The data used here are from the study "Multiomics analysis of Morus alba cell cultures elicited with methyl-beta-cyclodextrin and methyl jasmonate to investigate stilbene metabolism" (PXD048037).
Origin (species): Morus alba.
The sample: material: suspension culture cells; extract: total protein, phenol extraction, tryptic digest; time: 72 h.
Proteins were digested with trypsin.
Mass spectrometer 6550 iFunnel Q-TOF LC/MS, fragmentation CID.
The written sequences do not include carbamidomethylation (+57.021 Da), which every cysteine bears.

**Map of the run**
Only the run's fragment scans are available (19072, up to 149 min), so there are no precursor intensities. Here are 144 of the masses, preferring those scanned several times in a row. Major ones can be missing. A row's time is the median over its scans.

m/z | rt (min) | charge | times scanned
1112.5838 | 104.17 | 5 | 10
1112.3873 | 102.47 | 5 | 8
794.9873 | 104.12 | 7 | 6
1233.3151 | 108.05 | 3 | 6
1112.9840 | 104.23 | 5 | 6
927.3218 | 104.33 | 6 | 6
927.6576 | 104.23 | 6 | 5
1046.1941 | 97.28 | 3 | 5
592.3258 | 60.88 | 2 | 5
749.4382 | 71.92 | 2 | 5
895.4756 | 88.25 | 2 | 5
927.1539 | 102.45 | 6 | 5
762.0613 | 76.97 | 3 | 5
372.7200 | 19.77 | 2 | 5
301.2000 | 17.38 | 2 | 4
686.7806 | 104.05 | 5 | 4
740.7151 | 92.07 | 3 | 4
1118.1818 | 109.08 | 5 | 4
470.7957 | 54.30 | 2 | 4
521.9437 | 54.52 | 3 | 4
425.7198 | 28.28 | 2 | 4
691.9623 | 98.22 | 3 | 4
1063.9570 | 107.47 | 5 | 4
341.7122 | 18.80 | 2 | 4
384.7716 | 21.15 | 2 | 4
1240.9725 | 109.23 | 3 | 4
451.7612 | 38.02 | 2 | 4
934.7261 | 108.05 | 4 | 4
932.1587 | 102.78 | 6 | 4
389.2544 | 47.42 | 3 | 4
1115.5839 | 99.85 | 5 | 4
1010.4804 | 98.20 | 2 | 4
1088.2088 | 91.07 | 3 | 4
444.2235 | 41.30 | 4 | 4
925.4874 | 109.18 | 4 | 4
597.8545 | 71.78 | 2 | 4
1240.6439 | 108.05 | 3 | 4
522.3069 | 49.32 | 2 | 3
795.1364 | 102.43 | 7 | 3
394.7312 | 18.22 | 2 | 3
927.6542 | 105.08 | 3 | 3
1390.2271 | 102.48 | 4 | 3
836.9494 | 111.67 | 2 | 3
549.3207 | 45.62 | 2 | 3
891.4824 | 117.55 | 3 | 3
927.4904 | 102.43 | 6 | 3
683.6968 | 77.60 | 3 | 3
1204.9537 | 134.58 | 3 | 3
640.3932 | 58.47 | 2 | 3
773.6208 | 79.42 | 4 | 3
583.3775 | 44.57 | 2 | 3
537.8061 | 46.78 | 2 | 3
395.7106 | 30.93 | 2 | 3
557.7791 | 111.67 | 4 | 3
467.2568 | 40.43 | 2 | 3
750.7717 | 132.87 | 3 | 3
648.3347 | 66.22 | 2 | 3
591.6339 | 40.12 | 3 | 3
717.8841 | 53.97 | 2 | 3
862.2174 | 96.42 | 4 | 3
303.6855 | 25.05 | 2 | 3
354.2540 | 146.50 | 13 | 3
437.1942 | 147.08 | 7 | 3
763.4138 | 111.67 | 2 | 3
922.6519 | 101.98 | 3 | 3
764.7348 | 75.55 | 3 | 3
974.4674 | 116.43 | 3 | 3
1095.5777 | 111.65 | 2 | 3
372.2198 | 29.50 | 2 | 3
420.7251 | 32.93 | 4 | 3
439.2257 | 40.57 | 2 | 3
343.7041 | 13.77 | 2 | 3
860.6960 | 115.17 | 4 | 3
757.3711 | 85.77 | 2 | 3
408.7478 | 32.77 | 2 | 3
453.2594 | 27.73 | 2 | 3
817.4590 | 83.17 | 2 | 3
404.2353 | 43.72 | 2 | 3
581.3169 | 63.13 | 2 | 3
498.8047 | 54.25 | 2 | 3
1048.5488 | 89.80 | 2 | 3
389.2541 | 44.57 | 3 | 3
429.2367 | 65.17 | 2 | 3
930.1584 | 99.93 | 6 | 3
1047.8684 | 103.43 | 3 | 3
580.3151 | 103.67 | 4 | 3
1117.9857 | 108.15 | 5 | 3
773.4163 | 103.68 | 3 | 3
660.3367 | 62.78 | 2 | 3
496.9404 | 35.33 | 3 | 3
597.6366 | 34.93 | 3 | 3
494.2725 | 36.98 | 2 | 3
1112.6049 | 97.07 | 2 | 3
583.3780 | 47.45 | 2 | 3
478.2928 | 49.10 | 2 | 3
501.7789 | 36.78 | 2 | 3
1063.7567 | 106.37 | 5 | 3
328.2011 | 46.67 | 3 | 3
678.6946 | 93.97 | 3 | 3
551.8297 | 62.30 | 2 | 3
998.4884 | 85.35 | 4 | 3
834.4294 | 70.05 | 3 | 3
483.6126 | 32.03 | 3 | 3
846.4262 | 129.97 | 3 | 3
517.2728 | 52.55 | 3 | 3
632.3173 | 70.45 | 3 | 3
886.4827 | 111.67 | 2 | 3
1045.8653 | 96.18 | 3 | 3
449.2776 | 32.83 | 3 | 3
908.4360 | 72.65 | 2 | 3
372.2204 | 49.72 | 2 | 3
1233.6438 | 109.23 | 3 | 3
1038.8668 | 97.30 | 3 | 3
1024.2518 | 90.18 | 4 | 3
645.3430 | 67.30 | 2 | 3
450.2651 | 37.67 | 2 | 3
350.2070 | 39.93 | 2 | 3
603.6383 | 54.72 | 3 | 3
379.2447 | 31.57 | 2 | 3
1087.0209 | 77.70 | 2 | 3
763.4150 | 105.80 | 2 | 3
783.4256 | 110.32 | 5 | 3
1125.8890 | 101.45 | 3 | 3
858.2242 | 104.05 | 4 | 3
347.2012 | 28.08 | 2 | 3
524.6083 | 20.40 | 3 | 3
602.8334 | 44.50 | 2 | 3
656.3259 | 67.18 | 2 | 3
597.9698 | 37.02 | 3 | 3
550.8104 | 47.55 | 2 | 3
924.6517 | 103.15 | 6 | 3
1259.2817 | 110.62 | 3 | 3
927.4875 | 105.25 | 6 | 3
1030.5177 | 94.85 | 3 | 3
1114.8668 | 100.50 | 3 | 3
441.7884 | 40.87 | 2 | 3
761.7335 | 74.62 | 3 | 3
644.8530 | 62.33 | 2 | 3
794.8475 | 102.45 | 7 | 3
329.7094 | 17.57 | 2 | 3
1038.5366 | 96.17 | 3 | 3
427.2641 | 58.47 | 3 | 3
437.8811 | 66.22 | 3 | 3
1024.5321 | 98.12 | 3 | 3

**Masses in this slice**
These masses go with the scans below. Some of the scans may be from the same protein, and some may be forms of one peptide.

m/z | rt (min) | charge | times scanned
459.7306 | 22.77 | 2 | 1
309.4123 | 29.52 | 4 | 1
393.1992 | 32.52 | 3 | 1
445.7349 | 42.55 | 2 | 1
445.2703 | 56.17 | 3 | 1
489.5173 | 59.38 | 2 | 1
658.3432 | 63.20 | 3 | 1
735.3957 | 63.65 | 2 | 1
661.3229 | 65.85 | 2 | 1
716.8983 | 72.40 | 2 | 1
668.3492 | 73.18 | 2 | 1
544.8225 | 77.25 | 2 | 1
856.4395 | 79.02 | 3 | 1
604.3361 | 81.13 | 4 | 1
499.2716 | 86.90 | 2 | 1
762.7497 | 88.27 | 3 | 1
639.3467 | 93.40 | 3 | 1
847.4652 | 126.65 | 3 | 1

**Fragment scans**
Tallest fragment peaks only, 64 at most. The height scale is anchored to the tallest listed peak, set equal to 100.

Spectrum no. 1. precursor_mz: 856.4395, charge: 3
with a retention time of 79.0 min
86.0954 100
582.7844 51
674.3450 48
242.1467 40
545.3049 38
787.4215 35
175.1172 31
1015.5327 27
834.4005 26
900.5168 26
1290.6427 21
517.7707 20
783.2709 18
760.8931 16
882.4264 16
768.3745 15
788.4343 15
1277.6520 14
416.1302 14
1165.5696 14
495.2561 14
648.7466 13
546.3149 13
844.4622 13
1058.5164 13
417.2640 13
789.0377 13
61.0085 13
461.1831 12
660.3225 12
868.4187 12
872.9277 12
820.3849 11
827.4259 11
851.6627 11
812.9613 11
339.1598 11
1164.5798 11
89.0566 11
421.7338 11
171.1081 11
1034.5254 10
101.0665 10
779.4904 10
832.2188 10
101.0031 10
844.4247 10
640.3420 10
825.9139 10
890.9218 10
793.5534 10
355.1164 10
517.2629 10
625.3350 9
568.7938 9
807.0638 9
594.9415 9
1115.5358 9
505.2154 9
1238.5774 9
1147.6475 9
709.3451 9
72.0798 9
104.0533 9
Peak annotations: y1 +R at 175.1172, y4 +EQI at 545.3049, y5 +E at 674.3450, y6 +I at 787.4215, y7 +L at 900.5168, y8 +D at 1015.5327, y11 +SST at 1290.6427, b2 +IQ at 242.1467, b9++ at 517.2629, b10 +M at 1164.5798, b10++ at 582.7844, b11 +I at 1277.6520, b15++ at 834.4005, b16++ +L at 890.9218, b14-NH3++ at 768.3745, b16-NH3++ at 882.4264, imm. V at 72.0798, imm. L/I at 86.0954, imm. M at 104.0533
Match: IQVEHPVTEMISSTDLIEEQIR
Reliability: 90%
Other possibilities: n/a
Protein: Biotin carboxylase (L484_008219, W9RVM8, Morus notabilis)

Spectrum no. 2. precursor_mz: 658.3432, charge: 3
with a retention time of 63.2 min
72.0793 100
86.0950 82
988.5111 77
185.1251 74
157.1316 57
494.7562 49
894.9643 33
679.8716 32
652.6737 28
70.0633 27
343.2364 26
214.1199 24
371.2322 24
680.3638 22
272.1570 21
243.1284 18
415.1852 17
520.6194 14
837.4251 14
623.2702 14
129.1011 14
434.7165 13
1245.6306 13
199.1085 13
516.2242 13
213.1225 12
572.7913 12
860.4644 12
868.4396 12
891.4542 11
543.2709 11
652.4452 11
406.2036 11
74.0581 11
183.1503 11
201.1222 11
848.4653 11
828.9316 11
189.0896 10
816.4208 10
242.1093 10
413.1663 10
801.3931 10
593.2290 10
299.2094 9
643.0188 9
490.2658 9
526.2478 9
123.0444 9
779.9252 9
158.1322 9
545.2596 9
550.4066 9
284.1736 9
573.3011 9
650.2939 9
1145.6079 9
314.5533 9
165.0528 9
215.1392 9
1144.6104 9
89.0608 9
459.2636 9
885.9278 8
Peak annotations: y2 +HK at 284.1736, y7 at 891.4542, y8 +P at 988.5111, y8++ at 494.7562, y10 +GV at 1144.6104, y11 +T at 1245.6306, y12++ +I at 679.8716, y14++ +TV at 779.9252, y15++ +D at 837.4251, y16++ +D at 894.9643, b2 +AL at 185.1251, b4 +DD at 415.1852, b5 +T at 516.2242, y1-H2O at 129.1011, y15-NH3++ at 828.9316, b9-H2O at 868.4396, a2 at 157.1316, a3 at 272.1570, p-NH3+++ at 652.6737, internal PT at 199.1085, internal TV at 201.1222, internal IT at 215.1392, imm. P at 70.0633, imm. V at 72.0793, imm. L/I at 86.0950, y10 13C at 1145.6079
Match: ALDDTVITGVPTTIEYHK
Reliability: 99%
Other possibilities: n/a
Protein: Biotin carboxylase (L484_008219, W9RVM8, Morus notabilis)

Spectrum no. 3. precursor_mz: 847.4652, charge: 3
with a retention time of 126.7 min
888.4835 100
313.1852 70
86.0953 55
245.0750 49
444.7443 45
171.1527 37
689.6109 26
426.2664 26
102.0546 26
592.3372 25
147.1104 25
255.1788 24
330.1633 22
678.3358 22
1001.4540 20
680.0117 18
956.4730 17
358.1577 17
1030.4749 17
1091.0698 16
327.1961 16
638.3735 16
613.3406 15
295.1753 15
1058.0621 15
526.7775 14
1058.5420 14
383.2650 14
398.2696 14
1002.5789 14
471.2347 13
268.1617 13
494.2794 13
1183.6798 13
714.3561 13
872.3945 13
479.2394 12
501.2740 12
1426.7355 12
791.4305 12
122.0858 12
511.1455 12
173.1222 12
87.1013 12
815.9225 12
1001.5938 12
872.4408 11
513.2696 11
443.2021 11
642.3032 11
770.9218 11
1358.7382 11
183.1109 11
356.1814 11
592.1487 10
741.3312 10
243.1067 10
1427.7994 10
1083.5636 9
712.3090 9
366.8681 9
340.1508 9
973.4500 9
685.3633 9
Peak annotations: y1 +K at 147.1104, y6 at 678.3358, y7 +I at 791.4305, y8 +P at 888.4835, y8++ at 444.7443, y12 at 1358.7382, y19++ at 1058.0621, b3 +VVN at 313.1852, b4 +I at 426.2664, b9 at 956.4730, b13 at 1426.7355, y11-H2O++ at 613.3406, b3-H2O at 295.1753, internal SIE at 330.1633, internal LDE-H2O at 340.1508, internal LDE at 358.1577, imm. L/I at 86.0953, imm. E at 102.0546
Match: VVNIPNSMTILDELLPISIEMAK
Reliability: 90%
Other possibilities: n/a
Protein: UDP-glucose 4,6-dehydratase (L484_017509, W9QTL2, Morus notabilis)

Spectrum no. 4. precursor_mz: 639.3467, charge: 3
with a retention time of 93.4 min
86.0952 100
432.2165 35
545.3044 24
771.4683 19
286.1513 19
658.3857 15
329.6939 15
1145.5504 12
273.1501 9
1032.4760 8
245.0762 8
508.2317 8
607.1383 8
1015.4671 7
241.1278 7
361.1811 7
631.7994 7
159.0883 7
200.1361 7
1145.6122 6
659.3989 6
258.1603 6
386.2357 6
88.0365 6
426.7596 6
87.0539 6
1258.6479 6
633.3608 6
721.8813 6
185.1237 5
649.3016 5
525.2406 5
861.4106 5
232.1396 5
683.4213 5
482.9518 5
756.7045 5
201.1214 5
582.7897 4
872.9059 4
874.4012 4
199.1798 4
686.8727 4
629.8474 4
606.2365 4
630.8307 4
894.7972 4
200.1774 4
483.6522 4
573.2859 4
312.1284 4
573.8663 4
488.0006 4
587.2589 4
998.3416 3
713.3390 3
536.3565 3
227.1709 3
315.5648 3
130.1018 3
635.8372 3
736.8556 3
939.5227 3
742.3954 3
Peak annotations: y2 +GR at 232.1396, y3 +E at 361.1811, y4 +A at 432.2165, y5 +L at 545.3044, y5++ at 273.1501, y6 +I at 658.3857, y6++ at 329.6939, y7 +I at 771.4683, y7++ at 386.2357, y14++ at 742.3954, b2 +WV at 286.1513, b7 at 874.4012, b9 +TG at 1032.4760, b10 +I at 1145.5504, b11 +I at 1258.6479, b9-NH3 at 1015.4671, a2 at 258.1603, imm. L/I at 86.0952, imm. N at 87.0539, imm. W at 159.0883
Match: WVFPETNTGIIILAEGR
Reliability: 99%
Other possibilities: n/a
Protein: Adenosylhomocysteinase (L484_026840, W9R5W4, Morus notabilis)

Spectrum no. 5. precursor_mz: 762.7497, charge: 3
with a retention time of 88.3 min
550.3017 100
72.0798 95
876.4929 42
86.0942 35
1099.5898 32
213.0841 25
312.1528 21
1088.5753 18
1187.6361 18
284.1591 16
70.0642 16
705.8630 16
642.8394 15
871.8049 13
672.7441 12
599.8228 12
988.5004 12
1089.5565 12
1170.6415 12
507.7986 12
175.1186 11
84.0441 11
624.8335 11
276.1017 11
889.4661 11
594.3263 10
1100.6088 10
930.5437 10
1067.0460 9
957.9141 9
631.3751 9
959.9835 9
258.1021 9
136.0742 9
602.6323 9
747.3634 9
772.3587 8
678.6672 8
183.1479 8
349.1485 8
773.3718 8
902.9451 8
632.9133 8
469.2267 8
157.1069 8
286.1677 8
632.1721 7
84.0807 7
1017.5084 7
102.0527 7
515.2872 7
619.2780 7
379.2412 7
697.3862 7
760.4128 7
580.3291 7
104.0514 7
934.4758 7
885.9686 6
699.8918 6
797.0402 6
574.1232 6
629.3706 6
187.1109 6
Peak annotations: y1 +R at 175.1186, y5 at 631.3751, y6 +E at 760.4128, y7 +E at 889.4661, y9 +PL at 1099.5898, y9++ at 550.3017, b9 at 876.4929, b11 +PD at 1088.5753, b12 +V at 1187.6361, b12++ at 594.3263, b13++ +P at 642.8394, y1-H2O at 157.1069, b18-H2O++ at 934.4758, a2 at 187.1109, internal PD at 213.0841, internal VPD at 312.1528, internal PLEE at 469.2267, imm. P at 70.0642, imm. V at 72.0798, imm. E-H2O at 84.0441, imm. L/I at 86.0942
Match: DVGVHGLVVPDVPLEETEILR
Reliability: 90%
Other possibilities: n/a
Protein: Indole-3-glycerol phosphate lyase (L484_012558, W9QCL1, Morus notabilis)

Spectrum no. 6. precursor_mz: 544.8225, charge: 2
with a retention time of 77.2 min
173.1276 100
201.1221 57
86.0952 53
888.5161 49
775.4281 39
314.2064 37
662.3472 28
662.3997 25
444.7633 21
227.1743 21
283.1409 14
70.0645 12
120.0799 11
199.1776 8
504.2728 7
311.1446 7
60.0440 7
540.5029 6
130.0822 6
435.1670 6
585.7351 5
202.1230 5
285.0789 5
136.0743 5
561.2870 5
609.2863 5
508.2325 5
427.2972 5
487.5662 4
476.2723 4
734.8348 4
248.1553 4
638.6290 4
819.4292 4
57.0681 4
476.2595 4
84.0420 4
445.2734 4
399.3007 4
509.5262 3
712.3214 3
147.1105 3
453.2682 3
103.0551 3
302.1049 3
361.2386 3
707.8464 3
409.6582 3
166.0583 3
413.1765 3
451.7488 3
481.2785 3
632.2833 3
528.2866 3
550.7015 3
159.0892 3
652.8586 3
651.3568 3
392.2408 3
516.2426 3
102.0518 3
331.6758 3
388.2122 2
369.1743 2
Peak annotations: y1 +K at 147.1105, y2 +T at 248.1553, y3 +L at 361.2386, y4 +D at 476.2723, y5 +W at 662.3472, y5++ at 331.6758, y6 +L at 775.4281, y6++ at 388.2122, y7 +I at 888.5161, y7++ at 444.7633, b2 +SI at 201.1221, b3 +I at 314.2064, b4 +L at 427.2972, a1 at 60.0440, a2 at 173.1276, internal II-CO at 199.1776, internal II at 227.1743, internal WDLT at 516.2426, imm. L/I at 86.0952, imm. W at 159.0892, b2 13C at 202.1230
Match: SIILWDLTK
Reliability: 99%
Other possibilities: n/a
Protein: RACK1-like protein (A0A192GQJ1, Morus notabilis)

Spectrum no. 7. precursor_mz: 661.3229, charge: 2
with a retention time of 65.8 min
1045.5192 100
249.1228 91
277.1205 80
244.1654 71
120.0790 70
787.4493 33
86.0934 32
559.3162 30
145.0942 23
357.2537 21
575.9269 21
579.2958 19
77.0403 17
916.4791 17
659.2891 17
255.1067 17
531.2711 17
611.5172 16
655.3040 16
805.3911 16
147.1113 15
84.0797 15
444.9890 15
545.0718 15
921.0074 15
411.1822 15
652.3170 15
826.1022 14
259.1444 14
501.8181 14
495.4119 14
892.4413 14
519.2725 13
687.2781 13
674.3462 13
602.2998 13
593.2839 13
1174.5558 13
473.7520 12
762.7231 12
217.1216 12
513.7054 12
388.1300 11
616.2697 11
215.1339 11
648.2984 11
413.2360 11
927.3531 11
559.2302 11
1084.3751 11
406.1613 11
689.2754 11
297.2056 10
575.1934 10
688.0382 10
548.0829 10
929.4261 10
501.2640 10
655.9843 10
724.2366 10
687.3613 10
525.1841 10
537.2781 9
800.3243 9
Peak annotations: nothing assigned
Match: no confident match

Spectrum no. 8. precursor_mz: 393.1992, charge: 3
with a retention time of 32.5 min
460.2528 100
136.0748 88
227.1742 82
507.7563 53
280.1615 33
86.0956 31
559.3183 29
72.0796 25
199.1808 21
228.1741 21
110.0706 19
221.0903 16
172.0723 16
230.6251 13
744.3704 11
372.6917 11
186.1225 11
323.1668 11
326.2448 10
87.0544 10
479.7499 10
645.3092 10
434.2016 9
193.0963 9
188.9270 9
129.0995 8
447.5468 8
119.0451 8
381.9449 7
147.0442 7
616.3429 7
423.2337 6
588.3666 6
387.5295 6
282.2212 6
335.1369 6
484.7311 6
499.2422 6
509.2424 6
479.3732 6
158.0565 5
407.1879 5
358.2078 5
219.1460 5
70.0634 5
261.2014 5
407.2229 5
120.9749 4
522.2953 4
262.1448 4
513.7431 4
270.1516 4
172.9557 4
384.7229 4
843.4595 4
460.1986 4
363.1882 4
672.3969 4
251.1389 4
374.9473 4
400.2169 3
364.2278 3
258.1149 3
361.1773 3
Peak annotations: y3 +GER at 361.1773, y5 +HF at 645.3092, y6 +V at 744.3704, y6++ at 372.6917, y7 +V at 843.4595, y9++ +GN at 507.7563, b2 +YG at 221.0903, b3 +N at 335.1369, b4 +V at 434.2016, y9-NH3++ at 499.2422, a2 at 193.0963, imm. V at 72.0796, imm. N at 87.0544, imm. H at 110.0706, imm. Y at 136.0748
Match: YGNVVHFGER
Reliability: 98%
Other possibilities: n/a
Protein: Biotin carboxylase (L484_008219, W9RVM8, Morus notabilis)

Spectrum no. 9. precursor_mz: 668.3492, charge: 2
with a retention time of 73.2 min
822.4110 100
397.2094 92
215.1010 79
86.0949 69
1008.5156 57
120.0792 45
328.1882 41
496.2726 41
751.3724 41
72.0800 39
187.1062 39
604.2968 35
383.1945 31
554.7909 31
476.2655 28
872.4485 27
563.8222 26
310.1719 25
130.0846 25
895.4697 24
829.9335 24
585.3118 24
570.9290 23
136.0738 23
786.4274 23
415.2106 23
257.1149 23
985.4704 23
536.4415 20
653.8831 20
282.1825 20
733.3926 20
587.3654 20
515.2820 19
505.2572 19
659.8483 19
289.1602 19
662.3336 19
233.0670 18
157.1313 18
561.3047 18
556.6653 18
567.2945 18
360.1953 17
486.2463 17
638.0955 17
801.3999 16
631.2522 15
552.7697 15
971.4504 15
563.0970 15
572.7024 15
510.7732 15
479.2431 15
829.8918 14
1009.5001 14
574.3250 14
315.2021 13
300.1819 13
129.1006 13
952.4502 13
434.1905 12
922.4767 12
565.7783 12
Peak annotations: y2 +NR at 289.1602, y5 +SID at 604.2968, y6 +F at 751.3724, y7 +A at 822.4110, y9 +SV at 1008.5156, y10++ +L at 561.3047, b2 +DV at 215.1010, b3 +L at 328.1882, b4 +S at 415.2106, b3-H2O at 310.1719, b4-H2O at 397.2094, b5-H2O at 496.2726, b8-H2O at 801.3999, a2 at 187.1062, p-NH3++ at 659.8483, imm. V at 72.0800, imm. L/I at 86.0949, imm. F at 120.0792
Match: DVLSVAFSIDNR
Reliability: 99%
Other possibilities: n/a
Protein: RACK1-like protein (A0A192GQJ1, Morus notabilis)

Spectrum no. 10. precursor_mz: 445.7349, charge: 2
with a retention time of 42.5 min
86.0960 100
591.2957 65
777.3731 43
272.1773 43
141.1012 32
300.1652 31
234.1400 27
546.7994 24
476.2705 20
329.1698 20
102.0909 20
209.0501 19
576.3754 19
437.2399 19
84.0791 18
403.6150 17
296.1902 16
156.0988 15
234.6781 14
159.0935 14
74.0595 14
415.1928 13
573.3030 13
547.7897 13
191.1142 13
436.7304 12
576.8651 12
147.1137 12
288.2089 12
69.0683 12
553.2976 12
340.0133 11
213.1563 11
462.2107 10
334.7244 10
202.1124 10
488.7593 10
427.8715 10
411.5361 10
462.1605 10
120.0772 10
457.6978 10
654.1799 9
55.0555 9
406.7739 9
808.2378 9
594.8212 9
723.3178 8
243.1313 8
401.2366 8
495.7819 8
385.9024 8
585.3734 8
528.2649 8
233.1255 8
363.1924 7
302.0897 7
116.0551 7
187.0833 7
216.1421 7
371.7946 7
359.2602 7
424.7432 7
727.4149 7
Peak annotations: y1 +K at 147.1137, y3 +ES at 363.1924, y4 +L at 476.2705, y5 +D at 591.2957, y6 +W at 777.3731, b2 +IW at 300.1652, b3 +D at 415.1928, a2 at 272.1773, p-H2O++ at 436.7304, imm. K-NH3 at 84.0791, imm. L/I at 86.0960, imm. W at 159.0935
Match: IWDLESK
Reliability: 95%
Other possibilities: n/a
Protein: RACK1-like protein (A0A192GQJ1, Morus notabilis)

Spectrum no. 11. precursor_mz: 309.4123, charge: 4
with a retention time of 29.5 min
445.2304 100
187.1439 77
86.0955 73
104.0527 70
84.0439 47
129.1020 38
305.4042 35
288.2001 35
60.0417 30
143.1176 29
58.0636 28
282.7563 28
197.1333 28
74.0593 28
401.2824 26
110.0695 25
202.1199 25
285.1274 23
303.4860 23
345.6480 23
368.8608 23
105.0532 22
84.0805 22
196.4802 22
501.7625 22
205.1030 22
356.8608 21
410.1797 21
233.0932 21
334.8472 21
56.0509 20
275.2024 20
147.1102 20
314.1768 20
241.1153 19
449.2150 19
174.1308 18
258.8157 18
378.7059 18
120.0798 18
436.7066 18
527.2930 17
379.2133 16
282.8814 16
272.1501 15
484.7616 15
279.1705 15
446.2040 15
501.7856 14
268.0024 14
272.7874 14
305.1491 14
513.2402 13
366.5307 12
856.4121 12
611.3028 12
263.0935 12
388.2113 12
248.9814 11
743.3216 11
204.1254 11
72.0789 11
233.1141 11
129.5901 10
Peak annotations: y1 +K at 147.1102, y1++ at 74.0593, y2 +K at 275.2024, y5++ +HTN at 314.1768, y6+++ +F at 258.8157, y7++ +D at 445.2304, y8++ +L at 501.7625, y8+++ at 334.8472, b2 +MT at 233.0932, y1-H2O at 129.1020, y6-H2O++ at 378.7059, y7-NH3++ at 436.7066, a2 at 205.1030, p-NH3++++ at 305.1491, internal LDFH at 513.2402, imm. K-NH3 at 84.0805, imm. L/I at 86.0955, imm. M at 104.0527, imm. H at 110.0695, imm. F at 120.0798
Match: MTLDFHTNKK
Reliability: 98%
Other possibilities: n/a
Protein: 40S ribosomal protein S17-4 (L484_027227, W9S189, Morus notabilis)

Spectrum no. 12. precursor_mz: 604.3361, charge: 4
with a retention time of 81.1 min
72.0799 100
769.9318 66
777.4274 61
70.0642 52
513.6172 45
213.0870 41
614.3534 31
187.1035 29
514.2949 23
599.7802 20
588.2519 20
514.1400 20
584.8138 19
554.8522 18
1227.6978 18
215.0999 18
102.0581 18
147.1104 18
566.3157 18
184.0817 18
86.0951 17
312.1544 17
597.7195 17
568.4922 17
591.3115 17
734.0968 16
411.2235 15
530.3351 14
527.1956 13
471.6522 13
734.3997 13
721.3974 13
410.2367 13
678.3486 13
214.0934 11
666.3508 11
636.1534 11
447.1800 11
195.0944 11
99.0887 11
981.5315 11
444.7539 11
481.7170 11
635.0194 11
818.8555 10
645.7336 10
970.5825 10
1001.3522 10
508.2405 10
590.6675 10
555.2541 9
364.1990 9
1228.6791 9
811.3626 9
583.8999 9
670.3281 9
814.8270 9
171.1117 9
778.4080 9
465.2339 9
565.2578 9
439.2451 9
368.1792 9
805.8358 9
Peak annotations: y1 +K at 147.1104, y7++ at 444.7539, y10 +PLE at 1227.6978, y10++ at 614.3534, y12++ +DV at 721.3974, y13++ +P at 769.9318, y13+++ at 513.6172, y20+++ at 734.0968, b2 +DV at 215.0999, b7 at 678.3486, b8 +V at 777.4274, internal GL at 171.1117, internal PD at 213.0870, internal VPD at 312.1544, internal VVPD at 411.2235, imm. P at 70.0642, imm. V at 72.0799, imm. L/I at 86.0951
Match: DVGVHGLVVPDVPLEETEILRK
Reliability: 90%
Other possibilities: n/a
Protein: Indole-3-glycerol phosphate lyase (L484_012558, W9QCL1, Morus notabilis)

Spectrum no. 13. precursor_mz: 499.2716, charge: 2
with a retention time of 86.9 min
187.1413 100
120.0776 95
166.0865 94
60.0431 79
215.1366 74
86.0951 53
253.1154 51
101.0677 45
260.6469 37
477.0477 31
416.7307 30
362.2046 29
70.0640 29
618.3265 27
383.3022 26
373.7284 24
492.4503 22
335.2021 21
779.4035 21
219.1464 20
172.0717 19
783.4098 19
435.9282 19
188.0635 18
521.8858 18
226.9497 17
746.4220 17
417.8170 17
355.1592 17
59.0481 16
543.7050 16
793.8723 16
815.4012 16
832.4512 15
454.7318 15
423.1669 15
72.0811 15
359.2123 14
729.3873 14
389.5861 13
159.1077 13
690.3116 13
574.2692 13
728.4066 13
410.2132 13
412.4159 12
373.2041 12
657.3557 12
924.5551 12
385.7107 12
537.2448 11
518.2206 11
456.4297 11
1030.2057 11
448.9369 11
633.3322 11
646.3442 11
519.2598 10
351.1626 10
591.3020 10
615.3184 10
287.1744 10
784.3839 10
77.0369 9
Peak annotations: y1 +F at 166.0865, y2 +S at 253.1154, y7 at 783.4098, b2 +TL at 215.1366, b3 +F at 362.2046, b8 at 832.4512, y5-H2O at 519.2598, y6-H2O at 618.3265, b6-NH3 at 615.3184, b7-NH3 at 728.4066, a2 at 187.1413, imm. S at 60.0431, imm. V at 72.0811, imm. L/I at 86.0951, imm. F at 120.0776
Match: TLFVGNLSF
Reliability: 95%
Other possibilities: n/a
Protein: RRM domain-containing protein (L484_018090, W9R5T2, Morus notabilis)

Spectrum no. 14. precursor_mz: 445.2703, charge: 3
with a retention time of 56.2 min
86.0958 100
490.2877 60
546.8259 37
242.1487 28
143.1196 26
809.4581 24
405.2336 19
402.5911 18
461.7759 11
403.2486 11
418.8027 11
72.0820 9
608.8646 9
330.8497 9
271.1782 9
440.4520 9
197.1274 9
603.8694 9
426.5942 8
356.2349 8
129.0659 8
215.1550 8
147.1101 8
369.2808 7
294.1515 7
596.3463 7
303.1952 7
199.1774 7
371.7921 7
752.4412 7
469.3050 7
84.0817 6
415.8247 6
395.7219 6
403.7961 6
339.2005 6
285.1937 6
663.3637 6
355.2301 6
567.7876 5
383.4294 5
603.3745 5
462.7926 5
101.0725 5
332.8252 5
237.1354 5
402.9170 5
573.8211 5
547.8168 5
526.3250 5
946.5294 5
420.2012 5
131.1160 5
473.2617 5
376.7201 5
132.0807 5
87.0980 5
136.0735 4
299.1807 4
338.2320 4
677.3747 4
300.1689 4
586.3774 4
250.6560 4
Peak annotations: y1 +K at 147.1101, y3 +GV at 303.1952, y6 +GHV at 596.3463, y8 +GV at 752.4412, y8++ at 376.7201, y9 +G at 809.4581, y9++ at 405.2336, y10++ +L at 461.7759, y11++ +G at 490.2877, y12++ +L at 546.8259, y13++ +I at 603.3745, b2 +GA at 129.0659, b3 +I at 242.1487, b4 +L at 355.2301, a2 at 101.0725, internal HV at 237.1354, imm. V at 72.0820, imm. K-NH3 at 84.0817, imm. L/I at 86.0958, imm. L/I 13C at 87.0980
Match: GAILGLGGVGHVGVK
Reliability: 99%
Other possibilities: n/a
Protein: Cinnamyl alcohol dehydrogenase (CAD1, A0A679C7U4, Morus alba)

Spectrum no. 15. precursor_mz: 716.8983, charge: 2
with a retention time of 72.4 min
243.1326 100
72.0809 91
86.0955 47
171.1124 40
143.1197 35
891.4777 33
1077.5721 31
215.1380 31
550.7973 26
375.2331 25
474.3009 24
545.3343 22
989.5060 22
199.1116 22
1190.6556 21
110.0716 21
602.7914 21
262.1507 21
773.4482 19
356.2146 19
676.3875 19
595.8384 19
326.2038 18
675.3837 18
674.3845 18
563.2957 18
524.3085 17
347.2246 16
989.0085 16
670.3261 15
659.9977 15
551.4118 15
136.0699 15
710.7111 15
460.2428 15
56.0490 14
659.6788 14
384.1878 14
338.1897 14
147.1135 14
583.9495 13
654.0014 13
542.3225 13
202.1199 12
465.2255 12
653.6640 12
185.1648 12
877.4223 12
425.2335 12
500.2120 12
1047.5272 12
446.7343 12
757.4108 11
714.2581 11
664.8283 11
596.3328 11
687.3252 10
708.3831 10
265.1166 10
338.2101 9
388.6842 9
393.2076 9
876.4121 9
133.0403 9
Peak annotations: y1 +K at 147.1135, y3 +SL at 347.2246, y5 +ES at 563.2957, y6 +I at 676.3875, y8 +NT at 891.4777, y10 +SV at 1077.5721, y11 +L at 1190.6556, y11++ at 595.8384, b2 +LE at 243.1326, b3 +L at 356.2146, b5 +SV at 542.3225, b7 +NT at 757.4108, b3-H2O at 338.2101, b4-H2O at 425.2335, b5-H2O at 524.3085, a2 at 215.1380, p-NH3++ at 708.3831, imm. V at 72.0809, imm. L/I at 86.0955
Match: LELSVNTIESSLK
Reliability: 99%
Other possibilities: n/a
Protein: C2 domain-containing protein (L484_009515, W9RCA0, Morus notabilis)

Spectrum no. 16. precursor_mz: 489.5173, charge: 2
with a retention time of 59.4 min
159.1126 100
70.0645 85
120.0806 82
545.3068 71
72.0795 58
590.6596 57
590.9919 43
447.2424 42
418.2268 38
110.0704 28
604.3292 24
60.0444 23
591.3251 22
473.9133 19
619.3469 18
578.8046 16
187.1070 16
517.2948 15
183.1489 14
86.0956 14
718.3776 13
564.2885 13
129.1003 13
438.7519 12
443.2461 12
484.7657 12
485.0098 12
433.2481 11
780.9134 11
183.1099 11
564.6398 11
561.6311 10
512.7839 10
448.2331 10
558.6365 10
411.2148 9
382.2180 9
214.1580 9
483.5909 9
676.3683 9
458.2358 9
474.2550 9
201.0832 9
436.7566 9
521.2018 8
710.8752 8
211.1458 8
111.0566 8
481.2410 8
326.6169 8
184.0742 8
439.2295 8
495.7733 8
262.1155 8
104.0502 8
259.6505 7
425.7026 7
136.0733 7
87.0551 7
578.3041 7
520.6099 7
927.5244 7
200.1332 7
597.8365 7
Peak annotations: nothing assigned
Match: unknown

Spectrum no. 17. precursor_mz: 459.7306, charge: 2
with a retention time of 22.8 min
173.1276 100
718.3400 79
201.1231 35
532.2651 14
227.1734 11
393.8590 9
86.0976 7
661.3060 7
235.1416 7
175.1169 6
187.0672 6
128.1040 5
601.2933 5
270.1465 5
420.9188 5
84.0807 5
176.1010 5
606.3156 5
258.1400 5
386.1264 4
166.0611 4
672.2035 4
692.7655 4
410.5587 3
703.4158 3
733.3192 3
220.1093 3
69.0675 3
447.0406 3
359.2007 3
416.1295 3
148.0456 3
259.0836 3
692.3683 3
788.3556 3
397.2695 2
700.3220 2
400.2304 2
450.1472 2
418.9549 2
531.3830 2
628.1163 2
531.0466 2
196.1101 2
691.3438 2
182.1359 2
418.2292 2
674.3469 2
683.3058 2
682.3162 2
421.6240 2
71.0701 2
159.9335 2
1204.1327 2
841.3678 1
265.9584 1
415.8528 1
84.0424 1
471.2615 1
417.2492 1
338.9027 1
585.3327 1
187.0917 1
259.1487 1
Peak annotations: y1 +R at 175.1169, y3 +EI at 417.2492, y4 +D at 532.2651, y5 +E at 661.3060, y6 +G at 718.3400, b2 +SI at 201.1231, b3 +G at 258.1400, y6-H2O at 700.3220, a2 at 173.1276, internal GE at 187.0672, imm. E-H2O at 84.0424, imm. L/I at 86.0976
Match: SIGEDEIR
Reliability: 98%
Other possibilities: n/a
Protein: RRM domain-containing protein (L484_018090, W9R5T2, Morus notabilis)

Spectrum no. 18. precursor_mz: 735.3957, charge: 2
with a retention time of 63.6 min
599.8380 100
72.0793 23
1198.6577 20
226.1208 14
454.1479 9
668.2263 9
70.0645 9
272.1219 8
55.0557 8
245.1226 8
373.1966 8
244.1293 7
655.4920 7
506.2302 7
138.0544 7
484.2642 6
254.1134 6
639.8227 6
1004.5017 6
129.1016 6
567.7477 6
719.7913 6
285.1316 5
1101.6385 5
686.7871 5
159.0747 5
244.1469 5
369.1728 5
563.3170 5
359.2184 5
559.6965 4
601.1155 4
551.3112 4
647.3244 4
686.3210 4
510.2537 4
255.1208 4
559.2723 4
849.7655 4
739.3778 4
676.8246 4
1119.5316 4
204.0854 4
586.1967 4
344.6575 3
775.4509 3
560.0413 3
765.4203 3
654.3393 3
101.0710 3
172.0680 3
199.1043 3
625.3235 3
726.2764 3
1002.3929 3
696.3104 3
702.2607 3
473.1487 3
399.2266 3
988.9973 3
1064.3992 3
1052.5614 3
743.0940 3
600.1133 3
Peak annotations: nothing assigned
Match: not identified

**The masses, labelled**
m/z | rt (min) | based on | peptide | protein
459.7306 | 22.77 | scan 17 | SIGEDEIR | RRM domain-containing protein (W9R5T2)
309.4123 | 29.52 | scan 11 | MTLDFHTNKK | 40S ribosomal protein S17-4 (W9S189)
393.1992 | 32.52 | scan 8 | YGNVVHFGER | Biotin carboxylase (W9RVM8)
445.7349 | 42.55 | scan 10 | IWDLESK | RACK1-like protein (A0A192GQJ1)
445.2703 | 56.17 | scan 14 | GAILGLGGVGHVGVK | CAD1
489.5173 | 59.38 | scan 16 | unknown | -
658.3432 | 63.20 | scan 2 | ALDDTVITGVPTTIEYHK | Biotin carboxylase (W9RVM8)
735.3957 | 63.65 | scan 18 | unknown | -
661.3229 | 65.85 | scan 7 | unknown | -
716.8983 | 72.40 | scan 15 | LELSVNTIESSLK | C2 domain-containing protein (W9RCA0)
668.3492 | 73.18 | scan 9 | DVLSVAFSIDNR | RACK1-like protein (A0A192GQJ1)
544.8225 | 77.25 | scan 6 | SIILWDLTK | RACK1-like protein (A0A192GQJ1)
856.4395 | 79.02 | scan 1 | IQVEHPVTEMISSTDLIEEQIR | Biotin carboxylase (W9RVM8)
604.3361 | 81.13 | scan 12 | DVGVHGLVVPDVPLEETEILRK | Indole-3-glycerol phosphate lyase (W9QCL1)
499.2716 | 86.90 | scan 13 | TLFVGNLSF | RRM domain-containing protein (W9R5T2)
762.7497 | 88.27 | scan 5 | DVGVHGLVVPDVPLEETEILR | Indole-3-glycerol phosphate lyase (W9QCL1)
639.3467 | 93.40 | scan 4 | WVFPETNTGIIILAEGR | Adenosylhomocysteinase (W9R5W4)
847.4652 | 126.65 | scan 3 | VVNIPNSMTILDELLPISIEMAK | UDP-glucose 4,6-dehydratase (W9QTL2)

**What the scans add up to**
- Scans 1, 2 and 8: 3 peptides of Biotin carboxylase (L484_008219, W9RVM8, Morus notabilis). These scans cover residues 284-293, 359-380 and 472-489 of its 534 residues.
- Scans 5 and 12: 2 peptides of Indole-3-glycerol phosphate lyase (L484_012558, W9QCL1, Morus notabilis). These scans cover residues 193-214 of its 339 residues.
- Scans 6, 9 and 10: 3 peptides of RACK1-like protein (A0A192GQJ1, Morus notabilis). These scans cover residues 40-48, 108-119 and 262-268 of its 330 residues.
- Scans 13 and 17: 2 peptides of RRM domain-containing protein (L484_018090, W9R5T2, Morus notabilis). These scans cover residues 410-418 and 526-533 of its 654 residues.